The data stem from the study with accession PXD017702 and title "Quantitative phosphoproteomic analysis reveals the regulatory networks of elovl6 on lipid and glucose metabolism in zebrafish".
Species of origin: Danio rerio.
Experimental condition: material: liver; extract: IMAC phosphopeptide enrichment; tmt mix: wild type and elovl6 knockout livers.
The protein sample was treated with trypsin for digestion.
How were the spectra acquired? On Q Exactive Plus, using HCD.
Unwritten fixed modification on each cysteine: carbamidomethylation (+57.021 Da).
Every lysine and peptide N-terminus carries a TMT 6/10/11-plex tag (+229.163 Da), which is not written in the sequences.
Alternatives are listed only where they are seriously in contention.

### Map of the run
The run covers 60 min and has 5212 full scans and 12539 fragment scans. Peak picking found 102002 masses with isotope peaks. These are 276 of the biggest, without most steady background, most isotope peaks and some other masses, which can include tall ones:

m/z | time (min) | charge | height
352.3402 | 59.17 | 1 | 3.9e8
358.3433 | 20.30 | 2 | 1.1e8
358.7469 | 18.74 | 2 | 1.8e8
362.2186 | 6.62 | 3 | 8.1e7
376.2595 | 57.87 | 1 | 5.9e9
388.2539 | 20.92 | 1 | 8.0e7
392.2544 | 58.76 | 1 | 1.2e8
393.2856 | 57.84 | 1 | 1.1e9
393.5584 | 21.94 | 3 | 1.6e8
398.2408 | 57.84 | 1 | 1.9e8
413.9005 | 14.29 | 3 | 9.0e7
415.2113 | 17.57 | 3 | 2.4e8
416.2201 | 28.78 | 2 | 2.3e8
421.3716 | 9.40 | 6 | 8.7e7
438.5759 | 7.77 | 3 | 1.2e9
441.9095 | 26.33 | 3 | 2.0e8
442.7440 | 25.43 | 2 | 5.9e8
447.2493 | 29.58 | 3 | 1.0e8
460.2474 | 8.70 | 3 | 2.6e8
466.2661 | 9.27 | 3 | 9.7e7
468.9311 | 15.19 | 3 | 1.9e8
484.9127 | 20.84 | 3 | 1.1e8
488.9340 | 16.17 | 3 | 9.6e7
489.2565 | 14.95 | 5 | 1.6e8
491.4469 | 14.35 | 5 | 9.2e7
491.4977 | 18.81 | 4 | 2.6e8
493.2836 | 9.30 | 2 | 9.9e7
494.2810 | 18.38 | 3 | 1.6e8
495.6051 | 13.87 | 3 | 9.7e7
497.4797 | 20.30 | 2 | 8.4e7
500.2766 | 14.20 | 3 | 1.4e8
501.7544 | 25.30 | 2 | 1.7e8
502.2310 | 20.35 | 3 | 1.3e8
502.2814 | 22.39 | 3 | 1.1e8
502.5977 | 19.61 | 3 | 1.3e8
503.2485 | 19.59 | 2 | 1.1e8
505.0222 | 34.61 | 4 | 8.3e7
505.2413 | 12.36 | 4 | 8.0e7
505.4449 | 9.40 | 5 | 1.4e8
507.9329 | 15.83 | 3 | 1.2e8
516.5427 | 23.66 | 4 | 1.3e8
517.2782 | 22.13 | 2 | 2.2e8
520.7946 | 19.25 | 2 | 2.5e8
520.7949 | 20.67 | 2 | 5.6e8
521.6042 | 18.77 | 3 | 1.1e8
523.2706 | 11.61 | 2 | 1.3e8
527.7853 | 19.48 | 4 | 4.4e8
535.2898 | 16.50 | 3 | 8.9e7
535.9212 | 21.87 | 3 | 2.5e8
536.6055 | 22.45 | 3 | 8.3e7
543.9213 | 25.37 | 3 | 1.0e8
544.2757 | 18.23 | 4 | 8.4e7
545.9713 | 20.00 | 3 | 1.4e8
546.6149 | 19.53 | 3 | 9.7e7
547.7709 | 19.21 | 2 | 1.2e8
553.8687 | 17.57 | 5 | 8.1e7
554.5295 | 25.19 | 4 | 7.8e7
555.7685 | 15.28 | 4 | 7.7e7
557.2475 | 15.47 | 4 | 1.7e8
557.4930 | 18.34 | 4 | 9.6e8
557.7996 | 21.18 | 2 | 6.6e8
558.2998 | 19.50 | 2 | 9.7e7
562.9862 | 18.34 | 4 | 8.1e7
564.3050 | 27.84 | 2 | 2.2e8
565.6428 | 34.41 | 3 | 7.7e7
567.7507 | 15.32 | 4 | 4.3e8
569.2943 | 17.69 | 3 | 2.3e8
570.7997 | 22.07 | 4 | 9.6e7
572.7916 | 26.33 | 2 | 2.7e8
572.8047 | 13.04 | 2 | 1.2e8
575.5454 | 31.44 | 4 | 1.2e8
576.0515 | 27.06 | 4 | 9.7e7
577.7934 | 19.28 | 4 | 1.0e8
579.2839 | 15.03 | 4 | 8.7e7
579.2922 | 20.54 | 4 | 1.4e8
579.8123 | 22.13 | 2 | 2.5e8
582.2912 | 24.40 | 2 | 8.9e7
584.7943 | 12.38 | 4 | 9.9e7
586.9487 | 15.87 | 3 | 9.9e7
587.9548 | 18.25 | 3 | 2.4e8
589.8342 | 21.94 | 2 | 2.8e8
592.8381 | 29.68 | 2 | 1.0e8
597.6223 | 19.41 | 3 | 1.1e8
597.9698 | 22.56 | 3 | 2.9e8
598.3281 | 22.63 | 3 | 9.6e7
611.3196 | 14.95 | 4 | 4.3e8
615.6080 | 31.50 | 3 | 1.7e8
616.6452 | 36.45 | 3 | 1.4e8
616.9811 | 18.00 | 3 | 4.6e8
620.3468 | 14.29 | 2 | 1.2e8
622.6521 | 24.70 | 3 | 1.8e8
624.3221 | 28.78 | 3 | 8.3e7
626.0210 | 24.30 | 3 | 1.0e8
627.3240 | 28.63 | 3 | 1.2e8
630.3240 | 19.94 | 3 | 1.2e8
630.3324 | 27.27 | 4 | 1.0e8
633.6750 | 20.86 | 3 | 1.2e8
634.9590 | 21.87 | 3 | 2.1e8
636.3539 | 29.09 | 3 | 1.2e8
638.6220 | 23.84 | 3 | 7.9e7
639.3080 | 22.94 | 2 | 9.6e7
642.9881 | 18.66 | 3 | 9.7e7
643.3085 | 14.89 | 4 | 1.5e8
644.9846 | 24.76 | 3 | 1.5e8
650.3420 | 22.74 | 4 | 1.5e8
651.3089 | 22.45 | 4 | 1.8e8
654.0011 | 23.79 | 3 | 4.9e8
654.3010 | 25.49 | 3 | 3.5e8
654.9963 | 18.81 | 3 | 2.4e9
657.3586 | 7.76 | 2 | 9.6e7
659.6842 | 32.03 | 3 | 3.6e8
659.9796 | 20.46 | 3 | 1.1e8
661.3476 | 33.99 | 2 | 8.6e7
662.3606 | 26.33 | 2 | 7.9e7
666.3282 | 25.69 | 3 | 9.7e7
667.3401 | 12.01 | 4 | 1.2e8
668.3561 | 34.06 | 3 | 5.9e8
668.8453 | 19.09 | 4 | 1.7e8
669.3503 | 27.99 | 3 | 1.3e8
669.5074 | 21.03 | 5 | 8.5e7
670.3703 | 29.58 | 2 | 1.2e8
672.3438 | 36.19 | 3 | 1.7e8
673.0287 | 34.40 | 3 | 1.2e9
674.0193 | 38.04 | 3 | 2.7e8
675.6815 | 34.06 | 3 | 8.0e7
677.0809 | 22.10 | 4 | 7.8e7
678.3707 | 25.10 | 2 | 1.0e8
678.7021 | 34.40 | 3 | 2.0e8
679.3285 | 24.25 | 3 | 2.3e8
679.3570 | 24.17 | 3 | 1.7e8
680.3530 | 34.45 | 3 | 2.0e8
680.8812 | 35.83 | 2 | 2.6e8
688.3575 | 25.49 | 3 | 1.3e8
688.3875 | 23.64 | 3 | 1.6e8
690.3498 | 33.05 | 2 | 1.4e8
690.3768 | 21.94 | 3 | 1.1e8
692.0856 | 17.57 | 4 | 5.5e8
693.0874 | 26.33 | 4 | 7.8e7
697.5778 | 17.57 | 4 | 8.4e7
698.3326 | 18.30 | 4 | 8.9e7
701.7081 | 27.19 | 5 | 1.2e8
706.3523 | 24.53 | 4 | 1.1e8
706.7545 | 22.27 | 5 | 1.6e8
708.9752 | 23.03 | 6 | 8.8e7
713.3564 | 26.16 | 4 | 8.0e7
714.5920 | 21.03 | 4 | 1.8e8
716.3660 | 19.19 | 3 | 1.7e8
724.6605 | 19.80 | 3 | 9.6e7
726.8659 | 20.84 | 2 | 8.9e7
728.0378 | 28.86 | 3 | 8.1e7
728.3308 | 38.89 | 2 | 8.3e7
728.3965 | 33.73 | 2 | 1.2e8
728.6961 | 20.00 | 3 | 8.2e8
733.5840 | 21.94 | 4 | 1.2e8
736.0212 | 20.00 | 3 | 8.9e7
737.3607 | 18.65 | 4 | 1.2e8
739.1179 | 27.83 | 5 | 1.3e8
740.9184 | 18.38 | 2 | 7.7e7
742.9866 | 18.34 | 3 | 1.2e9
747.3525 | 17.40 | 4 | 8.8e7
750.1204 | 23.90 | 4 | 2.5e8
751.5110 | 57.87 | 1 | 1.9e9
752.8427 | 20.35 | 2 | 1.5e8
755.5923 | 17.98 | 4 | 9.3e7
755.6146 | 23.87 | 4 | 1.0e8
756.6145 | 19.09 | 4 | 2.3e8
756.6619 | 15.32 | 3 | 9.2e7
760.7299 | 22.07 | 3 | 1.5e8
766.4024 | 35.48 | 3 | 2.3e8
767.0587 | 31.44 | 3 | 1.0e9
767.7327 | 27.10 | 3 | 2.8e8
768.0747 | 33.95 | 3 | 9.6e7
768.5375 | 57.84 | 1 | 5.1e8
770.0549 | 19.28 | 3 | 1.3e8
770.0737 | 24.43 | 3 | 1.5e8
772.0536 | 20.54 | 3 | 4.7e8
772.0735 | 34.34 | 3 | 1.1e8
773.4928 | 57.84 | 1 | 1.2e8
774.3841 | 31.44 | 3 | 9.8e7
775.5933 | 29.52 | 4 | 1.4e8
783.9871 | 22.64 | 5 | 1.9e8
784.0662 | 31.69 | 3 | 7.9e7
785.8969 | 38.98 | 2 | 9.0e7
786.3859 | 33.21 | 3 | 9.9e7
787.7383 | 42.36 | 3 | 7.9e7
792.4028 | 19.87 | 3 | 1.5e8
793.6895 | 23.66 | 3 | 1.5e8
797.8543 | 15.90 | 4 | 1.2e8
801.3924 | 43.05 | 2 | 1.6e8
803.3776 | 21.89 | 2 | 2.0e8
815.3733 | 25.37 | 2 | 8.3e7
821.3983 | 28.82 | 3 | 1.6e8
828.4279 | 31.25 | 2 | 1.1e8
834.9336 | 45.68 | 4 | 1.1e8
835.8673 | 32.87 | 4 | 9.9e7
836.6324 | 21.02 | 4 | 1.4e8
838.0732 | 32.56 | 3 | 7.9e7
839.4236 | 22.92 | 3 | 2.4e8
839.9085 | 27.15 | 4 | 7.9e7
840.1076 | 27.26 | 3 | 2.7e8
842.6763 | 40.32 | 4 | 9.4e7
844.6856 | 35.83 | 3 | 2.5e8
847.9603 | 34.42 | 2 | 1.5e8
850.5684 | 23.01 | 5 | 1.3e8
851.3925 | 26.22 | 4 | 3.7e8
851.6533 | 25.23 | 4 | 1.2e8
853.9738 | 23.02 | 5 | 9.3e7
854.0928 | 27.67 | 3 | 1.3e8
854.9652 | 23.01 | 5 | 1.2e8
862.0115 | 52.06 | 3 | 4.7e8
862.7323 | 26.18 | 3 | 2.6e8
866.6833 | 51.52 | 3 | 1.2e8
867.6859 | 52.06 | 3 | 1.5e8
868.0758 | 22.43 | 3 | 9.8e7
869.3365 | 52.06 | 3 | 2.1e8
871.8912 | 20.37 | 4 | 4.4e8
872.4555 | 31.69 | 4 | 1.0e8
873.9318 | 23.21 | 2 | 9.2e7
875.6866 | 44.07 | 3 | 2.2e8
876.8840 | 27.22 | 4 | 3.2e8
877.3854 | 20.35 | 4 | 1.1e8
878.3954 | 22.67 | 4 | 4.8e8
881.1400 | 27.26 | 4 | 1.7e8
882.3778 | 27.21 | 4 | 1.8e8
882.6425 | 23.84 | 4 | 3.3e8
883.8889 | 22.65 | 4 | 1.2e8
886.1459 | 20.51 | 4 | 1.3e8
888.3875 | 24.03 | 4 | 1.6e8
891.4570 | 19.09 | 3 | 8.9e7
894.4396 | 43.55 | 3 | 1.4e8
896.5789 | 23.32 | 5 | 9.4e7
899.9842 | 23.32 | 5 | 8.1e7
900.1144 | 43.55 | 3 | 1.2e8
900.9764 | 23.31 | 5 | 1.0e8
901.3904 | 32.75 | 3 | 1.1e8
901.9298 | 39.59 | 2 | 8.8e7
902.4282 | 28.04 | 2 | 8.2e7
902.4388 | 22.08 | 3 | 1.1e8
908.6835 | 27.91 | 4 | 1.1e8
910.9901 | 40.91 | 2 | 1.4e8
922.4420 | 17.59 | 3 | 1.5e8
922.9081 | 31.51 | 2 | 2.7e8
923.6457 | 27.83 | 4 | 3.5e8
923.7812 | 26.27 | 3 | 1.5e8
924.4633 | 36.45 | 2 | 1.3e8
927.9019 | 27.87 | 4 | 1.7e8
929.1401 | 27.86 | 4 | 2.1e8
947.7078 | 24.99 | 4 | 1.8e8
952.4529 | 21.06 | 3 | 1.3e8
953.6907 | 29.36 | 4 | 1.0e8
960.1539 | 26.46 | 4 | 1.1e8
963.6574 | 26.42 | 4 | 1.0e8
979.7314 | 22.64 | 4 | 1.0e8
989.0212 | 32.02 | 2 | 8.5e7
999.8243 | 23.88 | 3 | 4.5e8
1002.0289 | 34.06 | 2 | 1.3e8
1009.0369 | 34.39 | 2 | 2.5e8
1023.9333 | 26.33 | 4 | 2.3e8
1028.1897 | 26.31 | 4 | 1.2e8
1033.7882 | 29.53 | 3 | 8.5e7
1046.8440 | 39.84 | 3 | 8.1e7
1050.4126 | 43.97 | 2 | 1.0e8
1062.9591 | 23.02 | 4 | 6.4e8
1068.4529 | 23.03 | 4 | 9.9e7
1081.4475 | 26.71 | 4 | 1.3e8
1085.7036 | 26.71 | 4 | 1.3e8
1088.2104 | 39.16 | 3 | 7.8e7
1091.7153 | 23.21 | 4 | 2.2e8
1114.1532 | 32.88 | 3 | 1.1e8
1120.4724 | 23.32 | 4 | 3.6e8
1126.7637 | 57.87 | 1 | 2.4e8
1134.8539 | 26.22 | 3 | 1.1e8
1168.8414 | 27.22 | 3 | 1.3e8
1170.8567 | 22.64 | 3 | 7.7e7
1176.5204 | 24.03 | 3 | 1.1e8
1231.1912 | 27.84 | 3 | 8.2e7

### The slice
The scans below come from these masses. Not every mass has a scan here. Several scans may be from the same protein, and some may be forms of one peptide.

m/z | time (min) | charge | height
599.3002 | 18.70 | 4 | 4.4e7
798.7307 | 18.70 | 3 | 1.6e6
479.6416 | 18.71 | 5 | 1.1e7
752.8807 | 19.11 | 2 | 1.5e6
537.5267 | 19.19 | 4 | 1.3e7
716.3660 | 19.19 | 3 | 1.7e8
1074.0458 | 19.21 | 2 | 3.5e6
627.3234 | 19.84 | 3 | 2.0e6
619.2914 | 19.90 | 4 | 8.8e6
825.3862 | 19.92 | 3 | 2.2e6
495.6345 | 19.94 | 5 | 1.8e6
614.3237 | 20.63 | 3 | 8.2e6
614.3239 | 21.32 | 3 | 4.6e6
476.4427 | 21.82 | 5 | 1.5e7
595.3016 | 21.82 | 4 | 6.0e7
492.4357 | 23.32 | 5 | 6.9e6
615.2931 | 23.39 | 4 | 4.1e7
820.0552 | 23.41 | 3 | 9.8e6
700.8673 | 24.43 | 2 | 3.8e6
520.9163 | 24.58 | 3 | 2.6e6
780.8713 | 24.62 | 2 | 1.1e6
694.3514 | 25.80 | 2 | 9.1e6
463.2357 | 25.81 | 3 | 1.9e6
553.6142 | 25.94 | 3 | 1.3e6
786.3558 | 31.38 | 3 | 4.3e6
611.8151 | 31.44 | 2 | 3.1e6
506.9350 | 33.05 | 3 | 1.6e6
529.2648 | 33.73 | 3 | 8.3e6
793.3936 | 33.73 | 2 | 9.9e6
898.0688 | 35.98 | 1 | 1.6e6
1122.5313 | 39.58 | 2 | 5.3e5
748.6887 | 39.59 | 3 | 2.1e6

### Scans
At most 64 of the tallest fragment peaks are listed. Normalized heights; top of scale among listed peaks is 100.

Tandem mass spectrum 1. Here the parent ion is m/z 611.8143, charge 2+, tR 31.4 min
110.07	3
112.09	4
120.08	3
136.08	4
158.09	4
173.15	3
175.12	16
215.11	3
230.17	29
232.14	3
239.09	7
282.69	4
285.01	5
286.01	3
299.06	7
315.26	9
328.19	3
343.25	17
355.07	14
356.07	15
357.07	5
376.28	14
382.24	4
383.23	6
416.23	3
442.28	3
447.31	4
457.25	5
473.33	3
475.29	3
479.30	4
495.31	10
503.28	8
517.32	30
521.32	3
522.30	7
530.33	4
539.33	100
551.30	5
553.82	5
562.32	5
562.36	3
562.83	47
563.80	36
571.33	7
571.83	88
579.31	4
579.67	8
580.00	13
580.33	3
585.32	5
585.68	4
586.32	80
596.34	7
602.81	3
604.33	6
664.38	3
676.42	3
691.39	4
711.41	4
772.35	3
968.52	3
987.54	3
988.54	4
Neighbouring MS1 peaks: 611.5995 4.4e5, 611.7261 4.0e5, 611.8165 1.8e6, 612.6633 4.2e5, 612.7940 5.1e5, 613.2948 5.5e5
Annotated peaks:
y1 175.12
y2 232.14
y4 442.28
y5 539.33
b1 343.25
b2 503.28
y1-NH3 158.09
y2-NH3 215.11
y3-NH3 328.19
y5-NH3 522.30
b3-H3PO4 586.32
a1 315.26
a2 475.29
prec-H3PO4 2+ 562.83
prec-H2O 2+ 602.81
imm. R-NH3 112.09
tag ion 230.17
Call: LCT(ph)PPLGR, probability 99%
Source protein: Pleckstrin homology domain-containing family N member 1 (plekhn1, E7FEZ0)

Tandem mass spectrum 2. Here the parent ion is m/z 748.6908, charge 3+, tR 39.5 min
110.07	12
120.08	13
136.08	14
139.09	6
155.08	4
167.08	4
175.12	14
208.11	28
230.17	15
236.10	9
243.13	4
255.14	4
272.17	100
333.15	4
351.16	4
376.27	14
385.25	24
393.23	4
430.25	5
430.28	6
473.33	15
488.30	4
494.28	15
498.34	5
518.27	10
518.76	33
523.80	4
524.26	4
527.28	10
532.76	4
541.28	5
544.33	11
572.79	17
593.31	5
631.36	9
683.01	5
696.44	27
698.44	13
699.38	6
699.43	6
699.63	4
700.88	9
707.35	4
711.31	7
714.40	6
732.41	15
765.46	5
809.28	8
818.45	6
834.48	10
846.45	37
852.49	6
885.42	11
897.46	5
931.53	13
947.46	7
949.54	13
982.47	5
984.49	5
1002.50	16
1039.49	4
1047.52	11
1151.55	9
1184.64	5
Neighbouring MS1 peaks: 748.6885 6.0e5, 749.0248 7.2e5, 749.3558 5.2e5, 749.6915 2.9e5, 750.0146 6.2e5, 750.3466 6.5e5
Annotated peaks:
y1 175.12
y2 272.17
y3 385.25
y4 498.34
y6 696.44
y9 1047.52
y9 2+ 524.26
y10 2+ 572.79
b2 430.28
b3 544.33
b4 631.36
b5 732.41
b6 846.45
y2-NH3 255.14
y7-H3PO4 765.46
y8-H3PO4 852.49
y9-H3PO4 949.54
y10-H3PO4 2+ 523.80
b5-H2O 714.40
b8-H3PO4 1002.50
a6 818.45
tag ion 230.17
Call: SLNSTNSS(ph)PPSS(ph)PTLIPR, probability 85%; else SLNSTNS(ph)SPPSS(ph)PTLIPR, probability 10%
Same sequence; the site is what is uncertain.
Source protein: Mitogen-activated protein kinase kinase kinase (map3k21, A0A2R8RXI8)

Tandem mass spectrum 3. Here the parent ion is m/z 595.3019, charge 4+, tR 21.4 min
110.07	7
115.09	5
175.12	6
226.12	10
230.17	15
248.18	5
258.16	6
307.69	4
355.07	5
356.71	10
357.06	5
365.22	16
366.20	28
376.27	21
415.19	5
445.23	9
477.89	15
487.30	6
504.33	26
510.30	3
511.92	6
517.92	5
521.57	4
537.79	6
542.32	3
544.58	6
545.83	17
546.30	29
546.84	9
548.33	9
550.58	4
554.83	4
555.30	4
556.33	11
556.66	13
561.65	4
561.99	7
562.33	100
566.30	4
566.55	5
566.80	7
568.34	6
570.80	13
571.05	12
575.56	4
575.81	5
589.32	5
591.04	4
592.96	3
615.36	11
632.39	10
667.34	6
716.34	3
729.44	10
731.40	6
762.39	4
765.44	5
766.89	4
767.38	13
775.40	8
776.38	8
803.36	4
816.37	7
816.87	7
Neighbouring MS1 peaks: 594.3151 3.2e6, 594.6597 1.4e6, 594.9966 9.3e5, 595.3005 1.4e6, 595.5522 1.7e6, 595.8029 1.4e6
Annotated peaks:
y1 376.27
y2 504.33
y3 632.39
y4 729.44
y4 2+ 365.22
y11 2+ 775.40
b2 2+ 258.16
b4 2+ 415.19
b9 2+ 716.34
b9 3+ 477.89
b10 3+ 521.57
y2-NH3 487.30
y3-NH3 615.36
y4-NH3 2+ 356.71
y11-NH3 2+ 766.89
b4-H3PO4 731.40
b4-H3PO4 2+ 366.20
b9-H3PO4 2+ 667.34
b11-H3PO4 2+ 776.38
b11-H2O 2+ 816.37
prec-H3PO4 4+ 570.80
prec-NH3 4+ 591.04
imm. H 110.07
tag ion 230.17
prec-H3PO4 4+ isotope 571.05
b11-H2O 2+ isotope 816.87
Call: ERFS(ph)PPRHDMSPQQK, probability 99%
Source protein: Serrate RNA effector molecule homolog (srrt, Q66I22)

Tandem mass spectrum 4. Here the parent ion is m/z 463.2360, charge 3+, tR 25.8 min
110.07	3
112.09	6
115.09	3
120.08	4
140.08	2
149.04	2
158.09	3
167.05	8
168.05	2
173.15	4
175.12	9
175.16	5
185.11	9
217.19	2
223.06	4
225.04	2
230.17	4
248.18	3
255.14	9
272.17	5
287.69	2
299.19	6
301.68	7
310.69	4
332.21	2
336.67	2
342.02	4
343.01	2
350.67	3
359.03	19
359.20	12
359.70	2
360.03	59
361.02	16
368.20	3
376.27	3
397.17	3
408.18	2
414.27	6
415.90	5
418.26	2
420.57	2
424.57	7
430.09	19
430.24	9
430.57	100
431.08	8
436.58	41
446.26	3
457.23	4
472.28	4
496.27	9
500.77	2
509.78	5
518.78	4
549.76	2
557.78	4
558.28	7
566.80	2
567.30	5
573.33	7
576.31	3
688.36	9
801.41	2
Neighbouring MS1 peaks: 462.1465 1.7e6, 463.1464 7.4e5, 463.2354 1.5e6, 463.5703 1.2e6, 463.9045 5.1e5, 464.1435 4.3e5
Annotated peaks:
y1 175.12
y2 272.17
y3 359.20
y4 472.28
y5 573.33
y6 688.36
y8 2+ 496.27
b1 397.17
b3 2+ 350.67
b4 2+ 408.18
y1-NH3 158.09
y2-NH3 255.14
b2-H3PO4 446.26
b3-H3PO4 2+ 301.68
b7-H3PO4 2+ 509.78
b7-H2O 2+ 549.76
prec-H3PO4 3+ 430.57
prec-H2O 3+ 457.23
imm. R-NH3 112.09
imm. F 120.08
tag ion 230.17
Call: S(ph)FRDTLSPR, probability 99%
Source protein: Bridging integrator 2a isoform X1 (bin2a, A0AC58IJR4)

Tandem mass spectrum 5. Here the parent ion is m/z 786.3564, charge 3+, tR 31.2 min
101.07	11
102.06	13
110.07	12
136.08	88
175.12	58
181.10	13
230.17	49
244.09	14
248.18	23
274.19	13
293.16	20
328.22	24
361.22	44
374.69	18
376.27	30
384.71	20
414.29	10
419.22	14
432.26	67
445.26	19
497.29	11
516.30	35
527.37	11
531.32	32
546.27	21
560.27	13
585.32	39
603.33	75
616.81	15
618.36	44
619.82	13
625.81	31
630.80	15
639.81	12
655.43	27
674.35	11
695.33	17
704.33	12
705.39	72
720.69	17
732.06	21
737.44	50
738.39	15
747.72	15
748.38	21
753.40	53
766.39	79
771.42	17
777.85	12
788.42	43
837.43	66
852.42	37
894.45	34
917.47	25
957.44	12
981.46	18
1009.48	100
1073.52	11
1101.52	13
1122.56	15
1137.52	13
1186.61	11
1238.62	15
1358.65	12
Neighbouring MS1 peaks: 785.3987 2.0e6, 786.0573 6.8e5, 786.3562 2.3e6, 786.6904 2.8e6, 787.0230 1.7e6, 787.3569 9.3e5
Annotated peaks: no assignments
Call: no reliable match

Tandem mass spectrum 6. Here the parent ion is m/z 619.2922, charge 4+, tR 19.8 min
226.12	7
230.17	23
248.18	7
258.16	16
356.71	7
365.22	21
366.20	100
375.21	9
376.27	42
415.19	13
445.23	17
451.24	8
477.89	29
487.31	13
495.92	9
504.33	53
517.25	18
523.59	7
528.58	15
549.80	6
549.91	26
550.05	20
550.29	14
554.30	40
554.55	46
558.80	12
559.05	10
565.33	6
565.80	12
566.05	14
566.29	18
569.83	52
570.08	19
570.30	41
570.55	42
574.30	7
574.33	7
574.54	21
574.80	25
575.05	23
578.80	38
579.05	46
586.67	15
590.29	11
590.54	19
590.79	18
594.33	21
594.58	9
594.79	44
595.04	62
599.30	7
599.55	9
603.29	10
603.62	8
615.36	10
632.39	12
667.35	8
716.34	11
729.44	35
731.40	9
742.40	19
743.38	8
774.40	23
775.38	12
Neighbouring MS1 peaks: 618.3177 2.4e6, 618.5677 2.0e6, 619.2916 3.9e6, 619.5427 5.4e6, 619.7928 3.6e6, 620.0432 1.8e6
Against scan 3, the neutral mass is about 95.96 Da heavier. Shared peaks include scan 3's b4 2+, b9 2+, b9 3+, y1, y2, y3, y4 and y4 2+.
Annotated peaks:
y1 376.27
y2 504.33
y3 632.39
y4 729.44
y4 2+ 365.22
b2 2+ 258.16
b4 2+ 415.19
b9 2+ 716.34
b9 3+ 477.89
y2-NH3 487.31
y3-NH3 615.36
y4-NH3 2+ 356.71
y8-H3PO4 2+ 599.30
y11-H3PO4 2+ 774.40
b4-H3PO4 731.40
b4-H3PO4 2+ 366.20
b9-H3PO4 2+ 667.35
prec-H3PO4 4+ 594.79
prec-CH4SO 4+ 603.29
tag ion 230.17
prec-H3PO4 4+ isotope 595.04
Call: ERFS(ph)PPRHDM(ox)S(ph)PQQK, probability 99%
Source protein: Serrate RNA effector molecule homolog (srrt, Q66I22)

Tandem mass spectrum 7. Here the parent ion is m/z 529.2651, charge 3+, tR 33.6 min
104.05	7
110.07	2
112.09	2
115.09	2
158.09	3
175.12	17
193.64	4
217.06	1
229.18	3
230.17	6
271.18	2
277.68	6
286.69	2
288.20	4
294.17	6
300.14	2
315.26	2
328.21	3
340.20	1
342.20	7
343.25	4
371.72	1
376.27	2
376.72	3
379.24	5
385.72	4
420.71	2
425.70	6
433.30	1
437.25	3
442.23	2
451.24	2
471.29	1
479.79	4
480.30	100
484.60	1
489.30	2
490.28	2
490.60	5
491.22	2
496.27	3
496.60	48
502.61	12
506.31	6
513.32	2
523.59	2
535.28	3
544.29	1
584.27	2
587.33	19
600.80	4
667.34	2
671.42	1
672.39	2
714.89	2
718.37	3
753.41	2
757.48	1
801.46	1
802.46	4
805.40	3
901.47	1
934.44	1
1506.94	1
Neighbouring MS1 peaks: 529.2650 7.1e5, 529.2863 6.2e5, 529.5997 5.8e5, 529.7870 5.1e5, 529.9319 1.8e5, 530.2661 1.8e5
Annotated peaks:
y1 175.12
y2 288.20
y4 490.28
y5 587.33
y5 2+ 294.17
y6 718.37
y7 805.40
y8 934.44
b1 2+ 193.64
b8 2+ 584.27
y1-NH3 158.09
y2-NH3 271.18
b3-H3PO4 2+ 277.68
b4-H3PO4 2+ 342.20
b5-H3PO4 2+ 385.72
b5-H2O 2+ 425.70
b6-H3PO4 901.47
b6-H3PO4 2+ 451.24
b6-H2O 2+ 491.22
b8-H3PO4 2+ 535.28
b9-H3PO4 2+ 600.80
prec-H3PO4 3+ 496.60
prec-NH3 3+ 523.59
int. MPA 300.14
imm. M 104.05
imm. R-NH3 112.09
tag ion 230.17
Call: RVS(ph)ESMPAMLR, probability 99%
Source protein: pantothenate kinase (pank2, B8A4W8)

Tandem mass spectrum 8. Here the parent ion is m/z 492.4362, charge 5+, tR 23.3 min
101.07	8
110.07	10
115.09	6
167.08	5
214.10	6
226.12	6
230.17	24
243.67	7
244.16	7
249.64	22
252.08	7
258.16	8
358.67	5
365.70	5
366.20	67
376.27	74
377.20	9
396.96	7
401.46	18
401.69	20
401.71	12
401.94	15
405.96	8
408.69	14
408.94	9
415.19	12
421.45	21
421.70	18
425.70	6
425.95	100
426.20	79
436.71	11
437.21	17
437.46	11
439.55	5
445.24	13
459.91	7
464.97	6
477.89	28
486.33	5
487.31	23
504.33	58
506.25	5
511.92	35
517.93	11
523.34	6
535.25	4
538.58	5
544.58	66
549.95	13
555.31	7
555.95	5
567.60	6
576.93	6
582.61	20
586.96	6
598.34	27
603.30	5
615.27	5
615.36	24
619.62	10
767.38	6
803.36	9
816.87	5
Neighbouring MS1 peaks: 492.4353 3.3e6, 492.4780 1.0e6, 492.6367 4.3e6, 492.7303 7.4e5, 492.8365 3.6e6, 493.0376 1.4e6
Against scan 3, the neutral mass is about 79.97 Da heavier. Shared peaks include scan 3's b2 2+, b4 2+, b9 3+, y1 and y2.
Annotated peaks:
y1 376.27
y2 504.33
b2 2+ 258.16
b4 2+ 415.19
b8 3+ 439.55
b9 3+ 477.89
y2-H2O 486.33
y2-NH3 487.31
y2-NH3 2+ 244.16
y3-NH3 615.36
b4-H3PO4 2+ 366.20
int. PRHD 506.25
int. PPRHD 603.30
imm. Q 101.07
imm. H 110.07
tag ion 230.17
Call: ERFS(ph)PPRHDMS(ph)PQQK, probability 90%
Source protein: Serrate RNA effector molecule homolog (srrt, Q66I22)

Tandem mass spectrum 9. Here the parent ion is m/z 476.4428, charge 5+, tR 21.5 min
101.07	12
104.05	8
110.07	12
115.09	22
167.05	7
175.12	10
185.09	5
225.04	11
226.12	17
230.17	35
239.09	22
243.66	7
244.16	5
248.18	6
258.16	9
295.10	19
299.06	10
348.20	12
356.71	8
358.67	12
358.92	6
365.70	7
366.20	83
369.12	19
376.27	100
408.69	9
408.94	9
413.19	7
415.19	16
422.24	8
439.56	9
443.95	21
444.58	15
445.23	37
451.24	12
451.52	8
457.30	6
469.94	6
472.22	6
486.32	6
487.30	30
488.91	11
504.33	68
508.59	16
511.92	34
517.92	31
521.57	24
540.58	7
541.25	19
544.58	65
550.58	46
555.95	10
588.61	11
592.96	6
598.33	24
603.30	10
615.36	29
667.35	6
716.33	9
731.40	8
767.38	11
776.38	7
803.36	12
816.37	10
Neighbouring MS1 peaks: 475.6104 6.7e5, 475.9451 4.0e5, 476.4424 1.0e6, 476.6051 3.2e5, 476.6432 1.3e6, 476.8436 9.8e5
Same neutral mass as scan 3, at another charge and at about the same time. The peaks in common include scan 3's b2 2+, b4 2+, b9 2+, b10 3+, y1 and y2.
Annotated peaks:
y1 376.27
y2 504.33
b2 2+ 258.16
b4 2+ 415.19
b9 2+ 716.33
b10 3+ 521.57
b11 3+ 550.58
y2-H2O 486.32
y2-NH3 487.30
y2-NH3 2+ 244.16
y3-NH3 615.36
y4-NH3 2+ 356.71
b4-H3PO4 731.40
b4-H3PO4 2+ 366.20
b9-H3PO4 2+ 667.35
b11-H3PO4 2+ 776.38
b11-H2O 2+ 816.37
int. SP 185.09
int. PQ 226.12
int. PPRHD 603.30
imm. Q 101.07
imm. M 104.05
imm. H 110.07
tag ion 230.17
Call: ERFS(ph)PPRHDMSPQQK, probability 99%
Source protein: Serrate RNA effector molecule homolog (srrt, Q66I22)

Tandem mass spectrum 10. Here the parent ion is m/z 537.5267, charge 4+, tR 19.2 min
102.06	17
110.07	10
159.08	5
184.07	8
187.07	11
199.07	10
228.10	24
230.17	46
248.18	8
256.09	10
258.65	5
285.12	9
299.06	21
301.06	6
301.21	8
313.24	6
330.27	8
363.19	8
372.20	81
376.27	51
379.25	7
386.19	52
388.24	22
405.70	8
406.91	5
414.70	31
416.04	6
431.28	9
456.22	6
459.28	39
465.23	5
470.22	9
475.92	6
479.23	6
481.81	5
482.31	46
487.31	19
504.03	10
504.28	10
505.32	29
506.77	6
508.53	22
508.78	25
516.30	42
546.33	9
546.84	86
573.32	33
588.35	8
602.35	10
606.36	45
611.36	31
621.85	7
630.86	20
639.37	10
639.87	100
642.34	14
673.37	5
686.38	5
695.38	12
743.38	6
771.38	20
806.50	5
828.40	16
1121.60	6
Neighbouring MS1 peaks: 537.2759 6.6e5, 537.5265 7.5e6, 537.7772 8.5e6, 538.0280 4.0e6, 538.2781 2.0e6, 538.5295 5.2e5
Annotated peaks:
y1 376.27
y2 505.32
y3 606.36
y4 2+ 482.31
y5 2+ 546.84
y6 2+ 611.36
y7 2+ 639.87
b1 301.21
b2 388.24
b3 459.28
b4 516.30
b5 573.32
y2-H2O 487.31
y3-H2O 588.35
y6-H2O 2+ 602.35
y7-H2O 2+ 630.86
y8-H2O 2+ 695.38
b6-H3PO4 642.34
b8-H3PO4 828.40
a3 431.28
int. SA 159.08
int. EG 187.07
int. GEEK 673.37
imm. E 102.06
tag ion 230.17
Call: ASAGGS(ph)EGEEKTEK, probability 99%
Source protein: Serrate RNA effector molecule homolog (srrt, Q66I22)

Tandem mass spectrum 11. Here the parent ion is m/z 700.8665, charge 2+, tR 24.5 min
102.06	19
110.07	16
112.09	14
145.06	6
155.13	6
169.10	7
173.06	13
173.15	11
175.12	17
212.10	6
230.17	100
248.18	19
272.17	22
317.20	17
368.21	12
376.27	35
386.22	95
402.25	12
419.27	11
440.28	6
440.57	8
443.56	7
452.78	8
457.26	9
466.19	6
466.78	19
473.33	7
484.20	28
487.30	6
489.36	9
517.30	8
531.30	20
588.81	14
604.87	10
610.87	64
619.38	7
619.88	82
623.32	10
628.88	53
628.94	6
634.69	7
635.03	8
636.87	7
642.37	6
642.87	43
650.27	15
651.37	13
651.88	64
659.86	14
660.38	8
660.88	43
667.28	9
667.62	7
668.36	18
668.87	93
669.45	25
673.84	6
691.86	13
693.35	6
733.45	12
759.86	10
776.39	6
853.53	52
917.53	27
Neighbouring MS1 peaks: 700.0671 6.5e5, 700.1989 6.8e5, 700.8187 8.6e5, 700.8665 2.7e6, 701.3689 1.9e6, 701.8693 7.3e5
Annotated peaks: no assignments
Call: no reliable match

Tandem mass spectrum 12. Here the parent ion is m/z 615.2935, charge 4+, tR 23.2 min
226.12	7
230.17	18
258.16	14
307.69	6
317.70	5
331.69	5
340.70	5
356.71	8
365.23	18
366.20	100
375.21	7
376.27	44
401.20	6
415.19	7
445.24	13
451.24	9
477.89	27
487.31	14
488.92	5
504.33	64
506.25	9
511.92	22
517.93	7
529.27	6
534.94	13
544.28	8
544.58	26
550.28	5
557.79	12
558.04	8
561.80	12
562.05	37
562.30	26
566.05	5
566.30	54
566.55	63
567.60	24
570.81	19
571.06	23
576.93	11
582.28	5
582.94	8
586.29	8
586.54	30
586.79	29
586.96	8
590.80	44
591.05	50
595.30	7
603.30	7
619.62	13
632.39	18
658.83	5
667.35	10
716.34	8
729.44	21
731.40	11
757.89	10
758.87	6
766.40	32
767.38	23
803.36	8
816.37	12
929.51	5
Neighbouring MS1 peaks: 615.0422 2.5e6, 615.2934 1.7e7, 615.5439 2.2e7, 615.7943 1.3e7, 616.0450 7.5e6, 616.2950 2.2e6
The same neutral mass as scan 8, at another charge and at about the same time. The peaks in common include that scan's b2 2+, b4 2+, b9 3+, y1 and y2.
Annotated peaks:
y1 376.27
y2 504.33
y3 632.39
y4 729.44
y4 2+ 365.23
b2 2+ 258.16
b3 2+ 331.69
b4 2+ 415.19
b8 2+ 658.83
b9 2+ 716.34
b9 3+ 477.89
y2-NH3 487.31
y4-NH3 2+ 356.71
y6-H3PO4 929.51
y11-H3PO4 2+ 766.40
b4-H3PO4 731.40
b4-H3PO4 2+ 366.20
b9-H3PO4 2+ 667.35
b11-H3PO4 2+ 816.37
prec-H3PO4 4+ 590.80
int. PQ 226.12
int. PRHD 506.25
int. PPRHD 603.30
tag ion 230.17
prec-H3PO4 4+ isotope 591.05
Call: ERFS(ph)PPRHDMS(ph)PQQK, probability 99%
Source protein: Serrate RNA effector molecule homolog (srrt, Q66I22)

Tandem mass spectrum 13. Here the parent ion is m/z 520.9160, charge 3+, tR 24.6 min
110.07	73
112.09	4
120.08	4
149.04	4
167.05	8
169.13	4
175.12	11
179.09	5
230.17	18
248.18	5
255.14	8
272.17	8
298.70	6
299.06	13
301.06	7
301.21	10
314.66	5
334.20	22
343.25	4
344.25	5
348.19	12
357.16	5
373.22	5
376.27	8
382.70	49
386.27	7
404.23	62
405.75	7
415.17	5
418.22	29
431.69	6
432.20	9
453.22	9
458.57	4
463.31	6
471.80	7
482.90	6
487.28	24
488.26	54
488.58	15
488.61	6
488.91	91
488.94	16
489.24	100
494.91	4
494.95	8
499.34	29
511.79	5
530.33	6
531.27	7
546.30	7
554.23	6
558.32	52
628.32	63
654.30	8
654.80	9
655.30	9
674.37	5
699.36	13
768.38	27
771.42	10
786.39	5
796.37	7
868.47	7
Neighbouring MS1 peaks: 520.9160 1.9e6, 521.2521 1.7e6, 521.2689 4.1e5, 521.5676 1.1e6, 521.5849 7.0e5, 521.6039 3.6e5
Annotated peaks:
y1 175.12
y2 272.17
y3 432.20
y4 531.27
y5 628.32
y5 2+ 314.66
y6 699.36
b1 301.21
b2 487.28
b3 558.32
b4 2+ 348.19
b5 2+ 431.69
y2-NH3 255.14
y3-NH3 415.17
y7-H3PO4 768.38
y8-H3PO4 2+ 453.22
b5-H3PO4 2+ 382.70
b6-H3PO4 2+ 418.22
a3 530.33
prec-H3PO4 3+ 488.26
int. PVC 357.16
imm. H 110.07
imm. R-NH3 112.09
tag ion 230.17
Call: AWAHS(ph)APVCPR, probability 99%
Source protein: Mitogen-activated protein kinase kinase kinase (map3k21, A0A2R8RXI8)

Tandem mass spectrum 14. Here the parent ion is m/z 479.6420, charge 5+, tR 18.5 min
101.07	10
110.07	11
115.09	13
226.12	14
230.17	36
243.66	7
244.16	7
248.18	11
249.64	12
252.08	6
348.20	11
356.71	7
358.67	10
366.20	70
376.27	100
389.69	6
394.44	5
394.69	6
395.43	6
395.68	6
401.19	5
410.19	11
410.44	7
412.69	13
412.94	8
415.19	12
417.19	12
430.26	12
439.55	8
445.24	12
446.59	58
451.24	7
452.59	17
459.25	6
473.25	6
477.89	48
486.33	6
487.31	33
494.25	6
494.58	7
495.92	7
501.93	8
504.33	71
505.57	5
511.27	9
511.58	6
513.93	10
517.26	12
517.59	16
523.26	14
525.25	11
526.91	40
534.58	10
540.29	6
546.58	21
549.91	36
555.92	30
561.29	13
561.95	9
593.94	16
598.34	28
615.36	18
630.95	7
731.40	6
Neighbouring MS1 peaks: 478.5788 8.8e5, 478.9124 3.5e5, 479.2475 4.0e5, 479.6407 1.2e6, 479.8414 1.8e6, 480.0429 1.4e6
Compared with scan 6, the neutral mass is about 79.97 Da lighter. Shared peaks include that scan's b4 2+, b9 3+, y1 and y2.
Annotated peaks:
y1 376.27
y2 504.33
b4 2+ 415.19
b8 3+ 439.55
b9 3+ 477.89
b10 3+ 526.91
b11 3+ 555.92
b13 3+ 630.95
y2-H2O 486.33
y2-NH3 487.31
y2-NH3 2+ 244.16
y3-NH3 615.36
y4-NH3 2+ 356.71
b4-H3PO4 731.40
b4-H3PO4 2+ 366.20
int. PQ 226.12
imm. Q 101.07
imm. H 110.07
tag ion 230.17
Call: ERFS(ph)PPRHDM(ox)SPQQK, probability 98%
Source protein: Serrate RNA effector molecule homolog (srrt, Q66I22)

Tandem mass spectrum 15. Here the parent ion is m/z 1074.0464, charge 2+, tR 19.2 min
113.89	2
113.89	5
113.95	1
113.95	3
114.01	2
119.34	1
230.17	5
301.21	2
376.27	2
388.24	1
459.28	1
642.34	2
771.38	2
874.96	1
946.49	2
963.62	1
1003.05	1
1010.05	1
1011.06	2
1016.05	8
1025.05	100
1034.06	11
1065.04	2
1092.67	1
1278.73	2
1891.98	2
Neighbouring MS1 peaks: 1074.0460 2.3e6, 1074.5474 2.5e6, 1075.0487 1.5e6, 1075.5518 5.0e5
The same neutral mass as scan 10, in a different charge state and at about the same time. The peaks in common include scan 10's b1, b2, b3 and y1.
Annotated peaks:
y1 376.27
y4 963.62
y5 1092.67
y7 1278.73
b1 301.21
b2 388.24
b3 459.28
y13-H3PO4 2+ 874.96
b6-H3PO4 642.34
b7-H3PO4 771.38
prec-H3PO4 2+ 1025.05
prec-H2O 2+ 1065.04
tag ion 230.17
Call: ASAGGS(ph)EGEEKTEK, probability 99%
Source protein: Serrate RNA effector molecule homolog (srrt, Q66I22)

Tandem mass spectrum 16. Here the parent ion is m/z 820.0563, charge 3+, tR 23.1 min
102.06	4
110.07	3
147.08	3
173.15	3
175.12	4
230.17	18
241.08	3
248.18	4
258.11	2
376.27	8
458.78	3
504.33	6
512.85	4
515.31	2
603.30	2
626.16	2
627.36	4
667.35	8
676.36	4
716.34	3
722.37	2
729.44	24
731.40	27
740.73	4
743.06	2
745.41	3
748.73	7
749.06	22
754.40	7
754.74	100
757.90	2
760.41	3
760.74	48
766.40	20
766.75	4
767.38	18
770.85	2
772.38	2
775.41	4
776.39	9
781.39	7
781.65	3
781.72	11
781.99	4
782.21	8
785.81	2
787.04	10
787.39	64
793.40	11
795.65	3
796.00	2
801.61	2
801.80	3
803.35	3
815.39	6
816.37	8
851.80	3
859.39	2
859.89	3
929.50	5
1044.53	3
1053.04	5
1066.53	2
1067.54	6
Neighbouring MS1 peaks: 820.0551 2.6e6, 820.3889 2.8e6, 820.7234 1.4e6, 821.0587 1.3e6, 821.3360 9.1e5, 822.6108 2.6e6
Same neutral mass as scan 12, at another charge and at about the same time. Shared peaks include scan 12's b9 2+, y1, y2 and y4.
Annotated peaks:
y1 376.27
y2 504.33
y4 729.44
y11 2+ 815.39
b2 515.31
b9 2+ 716.34
y6-H3PO4 929.50
y7-H3PO4 1044.53
y11-H3PO4 2+ 766.40
b4-H3PO4 731.40
b9-H3PO4 2+ 667.35
b11-H3PO4 2+ 816.37
prec-H3PO4 3+ 787.39
int. PPRHD 603.30
imm. E 102.06
imm. H 110.07
tag ion 230.17
Call: ERFS(ph)PPRHDMS(ph)PQQK, probability 99%
Source protein: Serrate RNA effector molecule homolog (srrt, Q66I22)

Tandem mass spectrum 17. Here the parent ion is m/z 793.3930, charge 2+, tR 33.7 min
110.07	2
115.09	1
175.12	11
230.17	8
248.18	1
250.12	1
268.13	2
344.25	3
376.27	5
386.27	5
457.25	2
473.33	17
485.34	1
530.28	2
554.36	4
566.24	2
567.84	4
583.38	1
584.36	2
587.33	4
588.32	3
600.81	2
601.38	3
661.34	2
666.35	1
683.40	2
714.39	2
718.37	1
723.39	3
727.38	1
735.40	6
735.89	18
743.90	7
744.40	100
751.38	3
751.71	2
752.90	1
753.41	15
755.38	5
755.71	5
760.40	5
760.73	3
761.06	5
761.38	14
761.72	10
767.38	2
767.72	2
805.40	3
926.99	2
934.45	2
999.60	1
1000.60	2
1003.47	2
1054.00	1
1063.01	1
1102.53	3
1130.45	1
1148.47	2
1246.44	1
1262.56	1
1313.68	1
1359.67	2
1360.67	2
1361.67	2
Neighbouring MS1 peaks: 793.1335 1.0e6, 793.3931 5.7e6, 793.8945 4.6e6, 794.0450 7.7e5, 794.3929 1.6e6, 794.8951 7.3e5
Same neutral mass as scan 7, at another charge and at about the same time. Shared peaks include that scan's y1, y5, y6, y7 and y8.
Annotated peaks:
y1 175.12
y5 587.33
y6 718.37
y7 805.40
y8 934.45
b1 386.27
b2 485.34
y9-H3PO4 1003.47
y10-H3PO4 1102.53
b3-H3PO4 554.36
b4-H3PO4 683.40
b9-H3PO4 2+ 600.81
b10-H3PO4 1313.68
prec-H3PO4 2+ 744.40
tag ion 230.17
Call: RVS(ph)ESMPAMLR, probability 99%
Source protein: pantothenate kinase (pank2, B8A4W8)

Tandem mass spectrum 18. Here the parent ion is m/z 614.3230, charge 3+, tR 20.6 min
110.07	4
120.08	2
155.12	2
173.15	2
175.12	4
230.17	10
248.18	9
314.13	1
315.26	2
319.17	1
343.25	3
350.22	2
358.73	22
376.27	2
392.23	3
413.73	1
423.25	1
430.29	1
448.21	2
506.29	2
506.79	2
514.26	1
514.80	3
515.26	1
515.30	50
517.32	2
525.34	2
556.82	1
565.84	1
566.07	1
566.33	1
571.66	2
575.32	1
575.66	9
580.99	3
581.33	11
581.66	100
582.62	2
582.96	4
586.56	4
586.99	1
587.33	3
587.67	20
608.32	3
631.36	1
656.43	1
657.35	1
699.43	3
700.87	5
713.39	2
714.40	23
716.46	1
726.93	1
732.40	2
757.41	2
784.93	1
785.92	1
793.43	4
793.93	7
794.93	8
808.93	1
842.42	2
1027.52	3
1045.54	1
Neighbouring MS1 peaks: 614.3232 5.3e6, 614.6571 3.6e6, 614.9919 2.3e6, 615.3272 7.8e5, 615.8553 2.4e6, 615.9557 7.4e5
Annotated peaks:
y1 175.12
y4 716.46
y4 2+ 358.73
y5 2+ 423.25
y7 2+ 515.30
b1 343.25
b2 430.29
b3 517.32
b5 631.36
y4-NH3 699.43
y4-NH3 2+ 350.22
y7-H2O 2+ 506.29
y7-NH3 2+ 506.79
y8-H3PO4 2+ 556.82
y11-H3PO4 2+ 657.35
y12-H3PO4 2+ 700.87
b6-H3PO4 714.40
b9-H3PO4 1027.52
a1 315.26
prec-H3PO4 3+ 581.66
prec-H2O 3+ 608.32
int. PSE 314.13
tag ion 230.17
Call: LSSGGT(ph)PSEPSKR, probability 50%; else LSSGGTPS(ph)EPSKR, probability 50%
Same sequence; the site is what is uncertain.
Source protein: Serrate RNA effector molecule homolog (srrt, Q66I22)

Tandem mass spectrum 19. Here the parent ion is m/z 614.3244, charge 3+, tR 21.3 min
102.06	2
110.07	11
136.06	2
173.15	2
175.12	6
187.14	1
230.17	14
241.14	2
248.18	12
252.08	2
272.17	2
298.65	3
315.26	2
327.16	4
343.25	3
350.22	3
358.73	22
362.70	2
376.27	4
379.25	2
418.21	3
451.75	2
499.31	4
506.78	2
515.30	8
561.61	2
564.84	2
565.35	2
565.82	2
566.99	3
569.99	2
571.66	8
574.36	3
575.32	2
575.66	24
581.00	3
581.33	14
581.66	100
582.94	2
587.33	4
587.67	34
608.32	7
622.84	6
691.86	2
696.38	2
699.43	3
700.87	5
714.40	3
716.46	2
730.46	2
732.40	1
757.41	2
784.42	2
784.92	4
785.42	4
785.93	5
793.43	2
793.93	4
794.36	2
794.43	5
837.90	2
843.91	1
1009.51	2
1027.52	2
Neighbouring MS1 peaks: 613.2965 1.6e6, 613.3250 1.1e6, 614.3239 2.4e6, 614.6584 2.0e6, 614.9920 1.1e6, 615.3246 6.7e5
Annotated peaks:
y1 175.12
y4 716.46
y4 2+ 358.73
y7 2+ 515.30
y8 2+ 565.82
y10 2+ 622.84
b1 343.25
y4-NH3 699.43
y4-NH3 2+ 350.22
y7-NH3 2+ 506.78
y12-H3PO4 2+ 700.87
b3-H3PO4 499.31
b6-H3PO4 714.40
b6-H2O 794.36
b9-H3PO4 1027.52
a1 315.26
prec-H3PO4 3+ 581.66
prec-H2O 3+ 608.32
imm. E 102.06
tag ion 230.17
Call: LSS(ph)GGTPSEPSKR, probability 55%; else LS(ph)SGGTPSEPSKR, probability 40%
Same sequence; the site is what is uncertain.
Source protein: Serrate RNA effector molecule homolog (srrt, Q66I22)

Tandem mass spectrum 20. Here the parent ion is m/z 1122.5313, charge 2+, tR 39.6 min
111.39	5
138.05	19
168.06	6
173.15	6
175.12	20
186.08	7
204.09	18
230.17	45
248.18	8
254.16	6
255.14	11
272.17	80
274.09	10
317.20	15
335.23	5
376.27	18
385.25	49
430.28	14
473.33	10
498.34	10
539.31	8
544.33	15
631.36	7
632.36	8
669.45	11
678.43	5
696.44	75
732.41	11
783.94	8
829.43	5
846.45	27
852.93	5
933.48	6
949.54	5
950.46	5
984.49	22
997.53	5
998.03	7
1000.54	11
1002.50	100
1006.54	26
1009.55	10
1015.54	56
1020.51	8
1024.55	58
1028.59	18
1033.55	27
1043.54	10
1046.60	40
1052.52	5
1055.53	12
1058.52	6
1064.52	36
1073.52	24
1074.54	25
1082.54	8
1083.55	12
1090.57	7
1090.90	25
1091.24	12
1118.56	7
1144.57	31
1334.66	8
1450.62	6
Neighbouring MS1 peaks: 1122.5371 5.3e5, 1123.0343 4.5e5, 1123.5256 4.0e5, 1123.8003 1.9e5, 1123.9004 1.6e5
Same neutral mass as scan 2, at another charge and at about the same time. Recurring here: that scan's b4, b5, b6, y1, y2, y3, y4 and y6.
Annotated peaks:
y1 175.12
y2 272.17
y3 385.25
y4 498.34
y6 696.44
y8 950.46
y10 1144.57
b1 317.20
b2 430.28
b3 544.33
b4 631.36
b5 732.41
b6 846.45
b7 933.48
y2-H2O 254.16
y2-NH3 255.14
y6-H2O 678.43
y9-H3PO4 949.54
y10-H3PO4 1046.60
b6-NH3 829.43
b8-H3PO4 1002.50
b12-H3PO4 1450.62
tag ion 230.17
Call: SLNSTNSS(ph)PPSS(ph)PTLIPR, probability 85%; else SLNSTNSS(ph)PPS(ph)SPTLIPR, probability 10%
Same sequence; the site is what is uncertain.
Source protein: Mitogen-activated protein kinase kinase kinase (map3k21, A0A2R8RXI8)

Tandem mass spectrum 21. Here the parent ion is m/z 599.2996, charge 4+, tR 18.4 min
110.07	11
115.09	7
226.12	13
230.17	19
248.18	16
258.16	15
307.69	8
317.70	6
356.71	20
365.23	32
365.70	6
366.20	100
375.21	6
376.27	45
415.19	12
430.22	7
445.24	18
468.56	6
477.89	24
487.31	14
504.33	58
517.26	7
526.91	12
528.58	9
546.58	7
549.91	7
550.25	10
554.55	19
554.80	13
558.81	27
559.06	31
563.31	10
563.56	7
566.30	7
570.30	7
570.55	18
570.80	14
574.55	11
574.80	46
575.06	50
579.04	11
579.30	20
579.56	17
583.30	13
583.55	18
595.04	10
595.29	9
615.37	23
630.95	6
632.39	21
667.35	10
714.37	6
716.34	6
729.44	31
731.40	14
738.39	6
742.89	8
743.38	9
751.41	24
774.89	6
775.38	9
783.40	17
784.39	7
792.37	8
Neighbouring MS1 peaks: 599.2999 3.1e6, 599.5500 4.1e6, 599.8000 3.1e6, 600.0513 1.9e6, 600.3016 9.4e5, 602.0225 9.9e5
Same neutral mass as scan 14, at another charge and at about the same time. The peaks in common include that scan's b4 2+, b9 3+, b10 3+, b13 3+, y1 and y2.
Annotated peaks:
y1 376.27
y2 504.33
y3 632.39
y4 729.44
y4 2+ 365.23
y11 2+ 783.40
b2 2+ 258.16
b4 2+ 415.19
b9 2+ 716.34
b9 3+ 477.89
b10 3+ 526.91
b13 3+ 630.95
y2-NH3 487.31
y3-NH3 615.37
y4-NH3 2+ 356.71
y11-CH4SO 2+ 751.41
y11-NH3 2+ 774.89
b4-H3PO4 731.40
b4-H3PO4 2+ 366.20
b9-H3PO4 2+ 667.35
b11-H3PO4 2+ 784.39
prec-H3PO4 4+ 574.80
prec-CH4SO 4+ 583.30
prec-NH3 4+ 595.04
int. PQ 226.12
imm. H 110.07
tag ion 230.17
prec-H3PO4 4+ isotope 575.06
prec-CH4SO 4+ isotope 583.55
prec-NH3 4+ isotope 595.29
Call: ERFS(ph)PPRHDM(ox)SPQQK, probability 99%
Source protein: Serrate RNA effector molecule homolog (srrt, Q66I22)

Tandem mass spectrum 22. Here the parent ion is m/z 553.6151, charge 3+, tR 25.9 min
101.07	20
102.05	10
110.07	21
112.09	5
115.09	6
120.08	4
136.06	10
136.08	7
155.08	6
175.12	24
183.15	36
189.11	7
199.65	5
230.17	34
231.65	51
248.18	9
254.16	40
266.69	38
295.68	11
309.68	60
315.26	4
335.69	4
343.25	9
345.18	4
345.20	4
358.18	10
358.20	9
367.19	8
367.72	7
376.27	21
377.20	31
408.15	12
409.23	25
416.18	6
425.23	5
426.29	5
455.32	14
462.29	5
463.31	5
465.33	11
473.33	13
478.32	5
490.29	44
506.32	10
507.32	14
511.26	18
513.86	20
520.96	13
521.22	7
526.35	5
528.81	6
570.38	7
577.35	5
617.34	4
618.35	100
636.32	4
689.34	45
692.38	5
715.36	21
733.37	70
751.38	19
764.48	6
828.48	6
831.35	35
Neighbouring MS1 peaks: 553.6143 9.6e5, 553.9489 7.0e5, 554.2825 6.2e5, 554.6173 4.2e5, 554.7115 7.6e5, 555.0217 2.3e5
Annotated peaks:
y1 175.12
y3 409.23
y7 831.35
y7 2+ 416.18
b1 377.20
b2 490.29
b3 618.35
b5 828.48
y6-H3PO4 636.32
y7-H3PO4 733.37
y7-H3PO4 2+ 367.19
b2-CH4SO 426.29
b5-CH4SO 764.48
a2 462.29
imm. Q 101.07
imm. H 110.07
imm. R-NH3 112.09
tag ion 230.17
Call: M(ox)IQPLPGTS(ph)PHR, probability 95%; else M(ox)IQPLPGT(ph)SPHR, probability 5%
Same sequence; the site is what is uncertain.
Source protein: Pleckstrin homology domain-containing family N member 1 (plekhn1, E7FEZ0)

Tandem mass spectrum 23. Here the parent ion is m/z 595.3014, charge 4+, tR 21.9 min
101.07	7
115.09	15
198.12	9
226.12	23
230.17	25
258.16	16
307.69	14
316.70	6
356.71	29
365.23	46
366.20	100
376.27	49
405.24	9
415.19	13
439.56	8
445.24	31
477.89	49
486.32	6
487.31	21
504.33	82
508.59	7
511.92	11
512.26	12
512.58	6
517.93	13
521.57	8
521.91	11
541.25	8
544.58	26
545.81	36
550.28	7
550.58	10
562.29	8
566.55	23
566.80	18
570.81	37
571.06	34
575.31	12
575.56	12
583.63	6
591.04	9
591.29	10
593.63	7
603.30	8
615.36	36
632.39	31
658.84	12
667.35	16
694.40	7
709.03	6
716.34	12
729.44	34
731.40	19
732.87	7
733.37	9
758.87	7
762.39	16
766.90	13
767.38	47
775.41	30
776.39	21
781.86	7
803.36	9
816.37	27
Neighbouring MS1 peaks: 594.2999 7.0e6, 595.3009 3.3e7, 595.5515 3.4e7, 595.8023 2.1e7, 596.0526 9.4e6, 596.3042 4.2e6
Same neutral mass as scan 9, at another charge and at about the same time. The peaks in common include scan 9's b2 2+, b4 2+, b9 2+, b10 3+, b11 3+, y1 and y2.
Annotated peaks:
y1 376.27
y2 504.33
y3 632.39
y3 2+ 316.70
y4 729.44
y4 2+ 365.23
y11 2+ 775.41
b2 2+ 258.16
b4 2+ 415.19
b9 2+ 716.34
b9 3+ 477.89
b10 2+ 781.86
b10 3+ 521.57
b11 3+ 550.58
y2-H2O 486.32
y2-NH3 487.31
y3-NH3 615.36
y4-NH3 2+ 356.71
y8-H2O 2+ 591.29
y11-NH3 2+ 766.90
b4-H3PO4 731.40
b4-H3PO4 2+ 366.20
b9-H3PO4 2+ 667.35
b10-H3PO4 2+ 732.87
b11-H3PO4 2+ 776.39
b11-H2O 2+ 816.37
prec-H3PO4 4+ 570.81
prec-NH3 4+ 591.04
int. PQ-CO 198.12
int. PQ 226.12
int. PPRHD 603.30
imm. Q 101.07
tag ion 230.17
b10 3+ isotope 521.91
prec-H3PO4 4+ isotope 571.06
b10-H3PO4 2+ isotope 733.37
Call: ERFS(ph)PPRHDMSPQQK, probability 99%
Source protein: Serrate RNA effector molecule homolog (srrt, Q66I22)

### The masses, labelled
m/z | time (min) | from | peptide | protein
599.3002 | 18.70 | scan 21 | ERFS(ph)PPRHDM(ox)SPQQK | srrt
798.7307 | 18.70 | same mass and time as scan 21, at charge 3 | ERFS(ph)PPRHDM(ox)SPQQK | srrt
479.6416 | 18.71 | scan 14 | ERFS(ph)PPRHDM(ox)SPQQK | srrt
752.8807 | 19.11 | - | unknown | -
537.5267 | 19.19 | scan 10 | ASAGGS(ph)EGEEKTEK | srrt
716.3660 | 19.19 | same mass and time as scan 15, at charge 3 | ASAGGS(ph)EGEEKTEK | srrt
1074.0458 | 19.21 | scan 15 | ASAGGS(ph)EGEEKTEK | srrt
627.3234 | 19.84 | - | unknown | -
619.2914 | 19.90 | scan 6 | ERFS(ph)PPRHDM(ox)S(ph)PQQK | srrt
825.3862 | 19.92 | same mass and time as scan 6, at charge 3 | ERFS(ph)PPRHDM(ox)S(ph)PQQK | srrt
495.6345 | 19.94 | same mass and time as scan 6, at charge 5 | ERFS(ph)PPRHDM(ox)S(ph)PQQK | srrt
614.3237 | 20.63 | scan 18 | LSSGGT(ph)PSEPSKR (site uncertain) | srrt
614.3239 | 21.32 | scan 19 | LSS(ph)GGTPSEPSKR (site uncertain) | srrt
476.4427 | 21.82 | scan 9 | ERFS(ph)PPRHDMSPQQK | srrt
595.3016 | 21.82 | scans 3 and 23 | ERFS(ph)PPRHDMSPQQK | srrt
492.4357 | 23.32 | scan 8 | ERFS(ph)PPRHDMS(ph)PQQK | srrt
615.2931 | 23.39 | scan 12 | ERFS(ph)PPRHDMS(ph)PQQK | srrt
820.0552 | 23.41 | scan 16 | ERFS(ph)PPRHDMS(ph)PQQK | srrt
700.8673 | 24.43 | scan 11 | unknown | -
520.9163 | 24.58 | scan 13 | AWAHS(ph)APVCPR | map3k21
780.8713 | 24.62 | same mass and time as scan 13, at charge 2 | AWAHS(ph)APVCPR | map3k21
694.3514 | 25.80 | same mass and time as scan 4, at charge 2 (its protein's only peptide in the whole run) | S(ph)FRDTLSPR | bin2a (rests on one peptide)
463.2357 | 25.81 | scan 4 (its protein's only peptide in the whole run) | S(ph)FRDTLSPR | bin2a (rests on one peptide)
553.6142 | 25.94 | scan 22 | M(ox)IQPLPGTS(ph)PHR (site uncertain) | plekhn1
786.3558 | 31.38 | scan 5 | unknown | -
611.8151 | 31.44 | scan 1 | LCT(ph)PPLGR | plekhn1
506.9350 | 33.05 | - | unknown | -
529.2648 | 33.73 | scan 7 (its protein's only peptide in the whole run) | RVS(ph)ESMPAMLR | pank2 (rests on one peptide)
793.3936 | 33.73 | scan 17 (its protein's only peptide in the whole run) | RVS(ph)ESMPAMLR | pank2 (rests on one peptide)
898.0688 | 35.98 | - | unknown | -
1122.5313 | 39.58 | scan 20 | SLNSTNSS(ph)PPSS(ph)PTLIPR (site uncertain) | map3k21
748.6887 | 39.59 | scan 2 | SLNSTNSS(ph)PPSS(ph)PTLIPR (site uncertain) | map3k21

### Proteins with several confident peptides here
- Scans 1 and 22: 2 peptides of Pleckstrin homology domain-containing family N member 1 (plekhn1, E7FEZ0). These scans cover residues 568-575 and 669-680 of its 700 residues.
- Scans 2, 13 and 20: 2 peptides of Mitogen-activated protein kinase kinase kinase (map3k21, A0A2R8RXI8). These scans cover residues 30-40 and 522-539 of its 1017 residues.
- Scans 3, 6, 8, 9, 10, 12, 14, 15, 16, 18, 19, 21 and 23: 3 peptides of Serrate RNA effector molecule homolog (srrt, Q66I22). These scans cover residues 68-82, 285-297 and 330-343 of its 896 residues.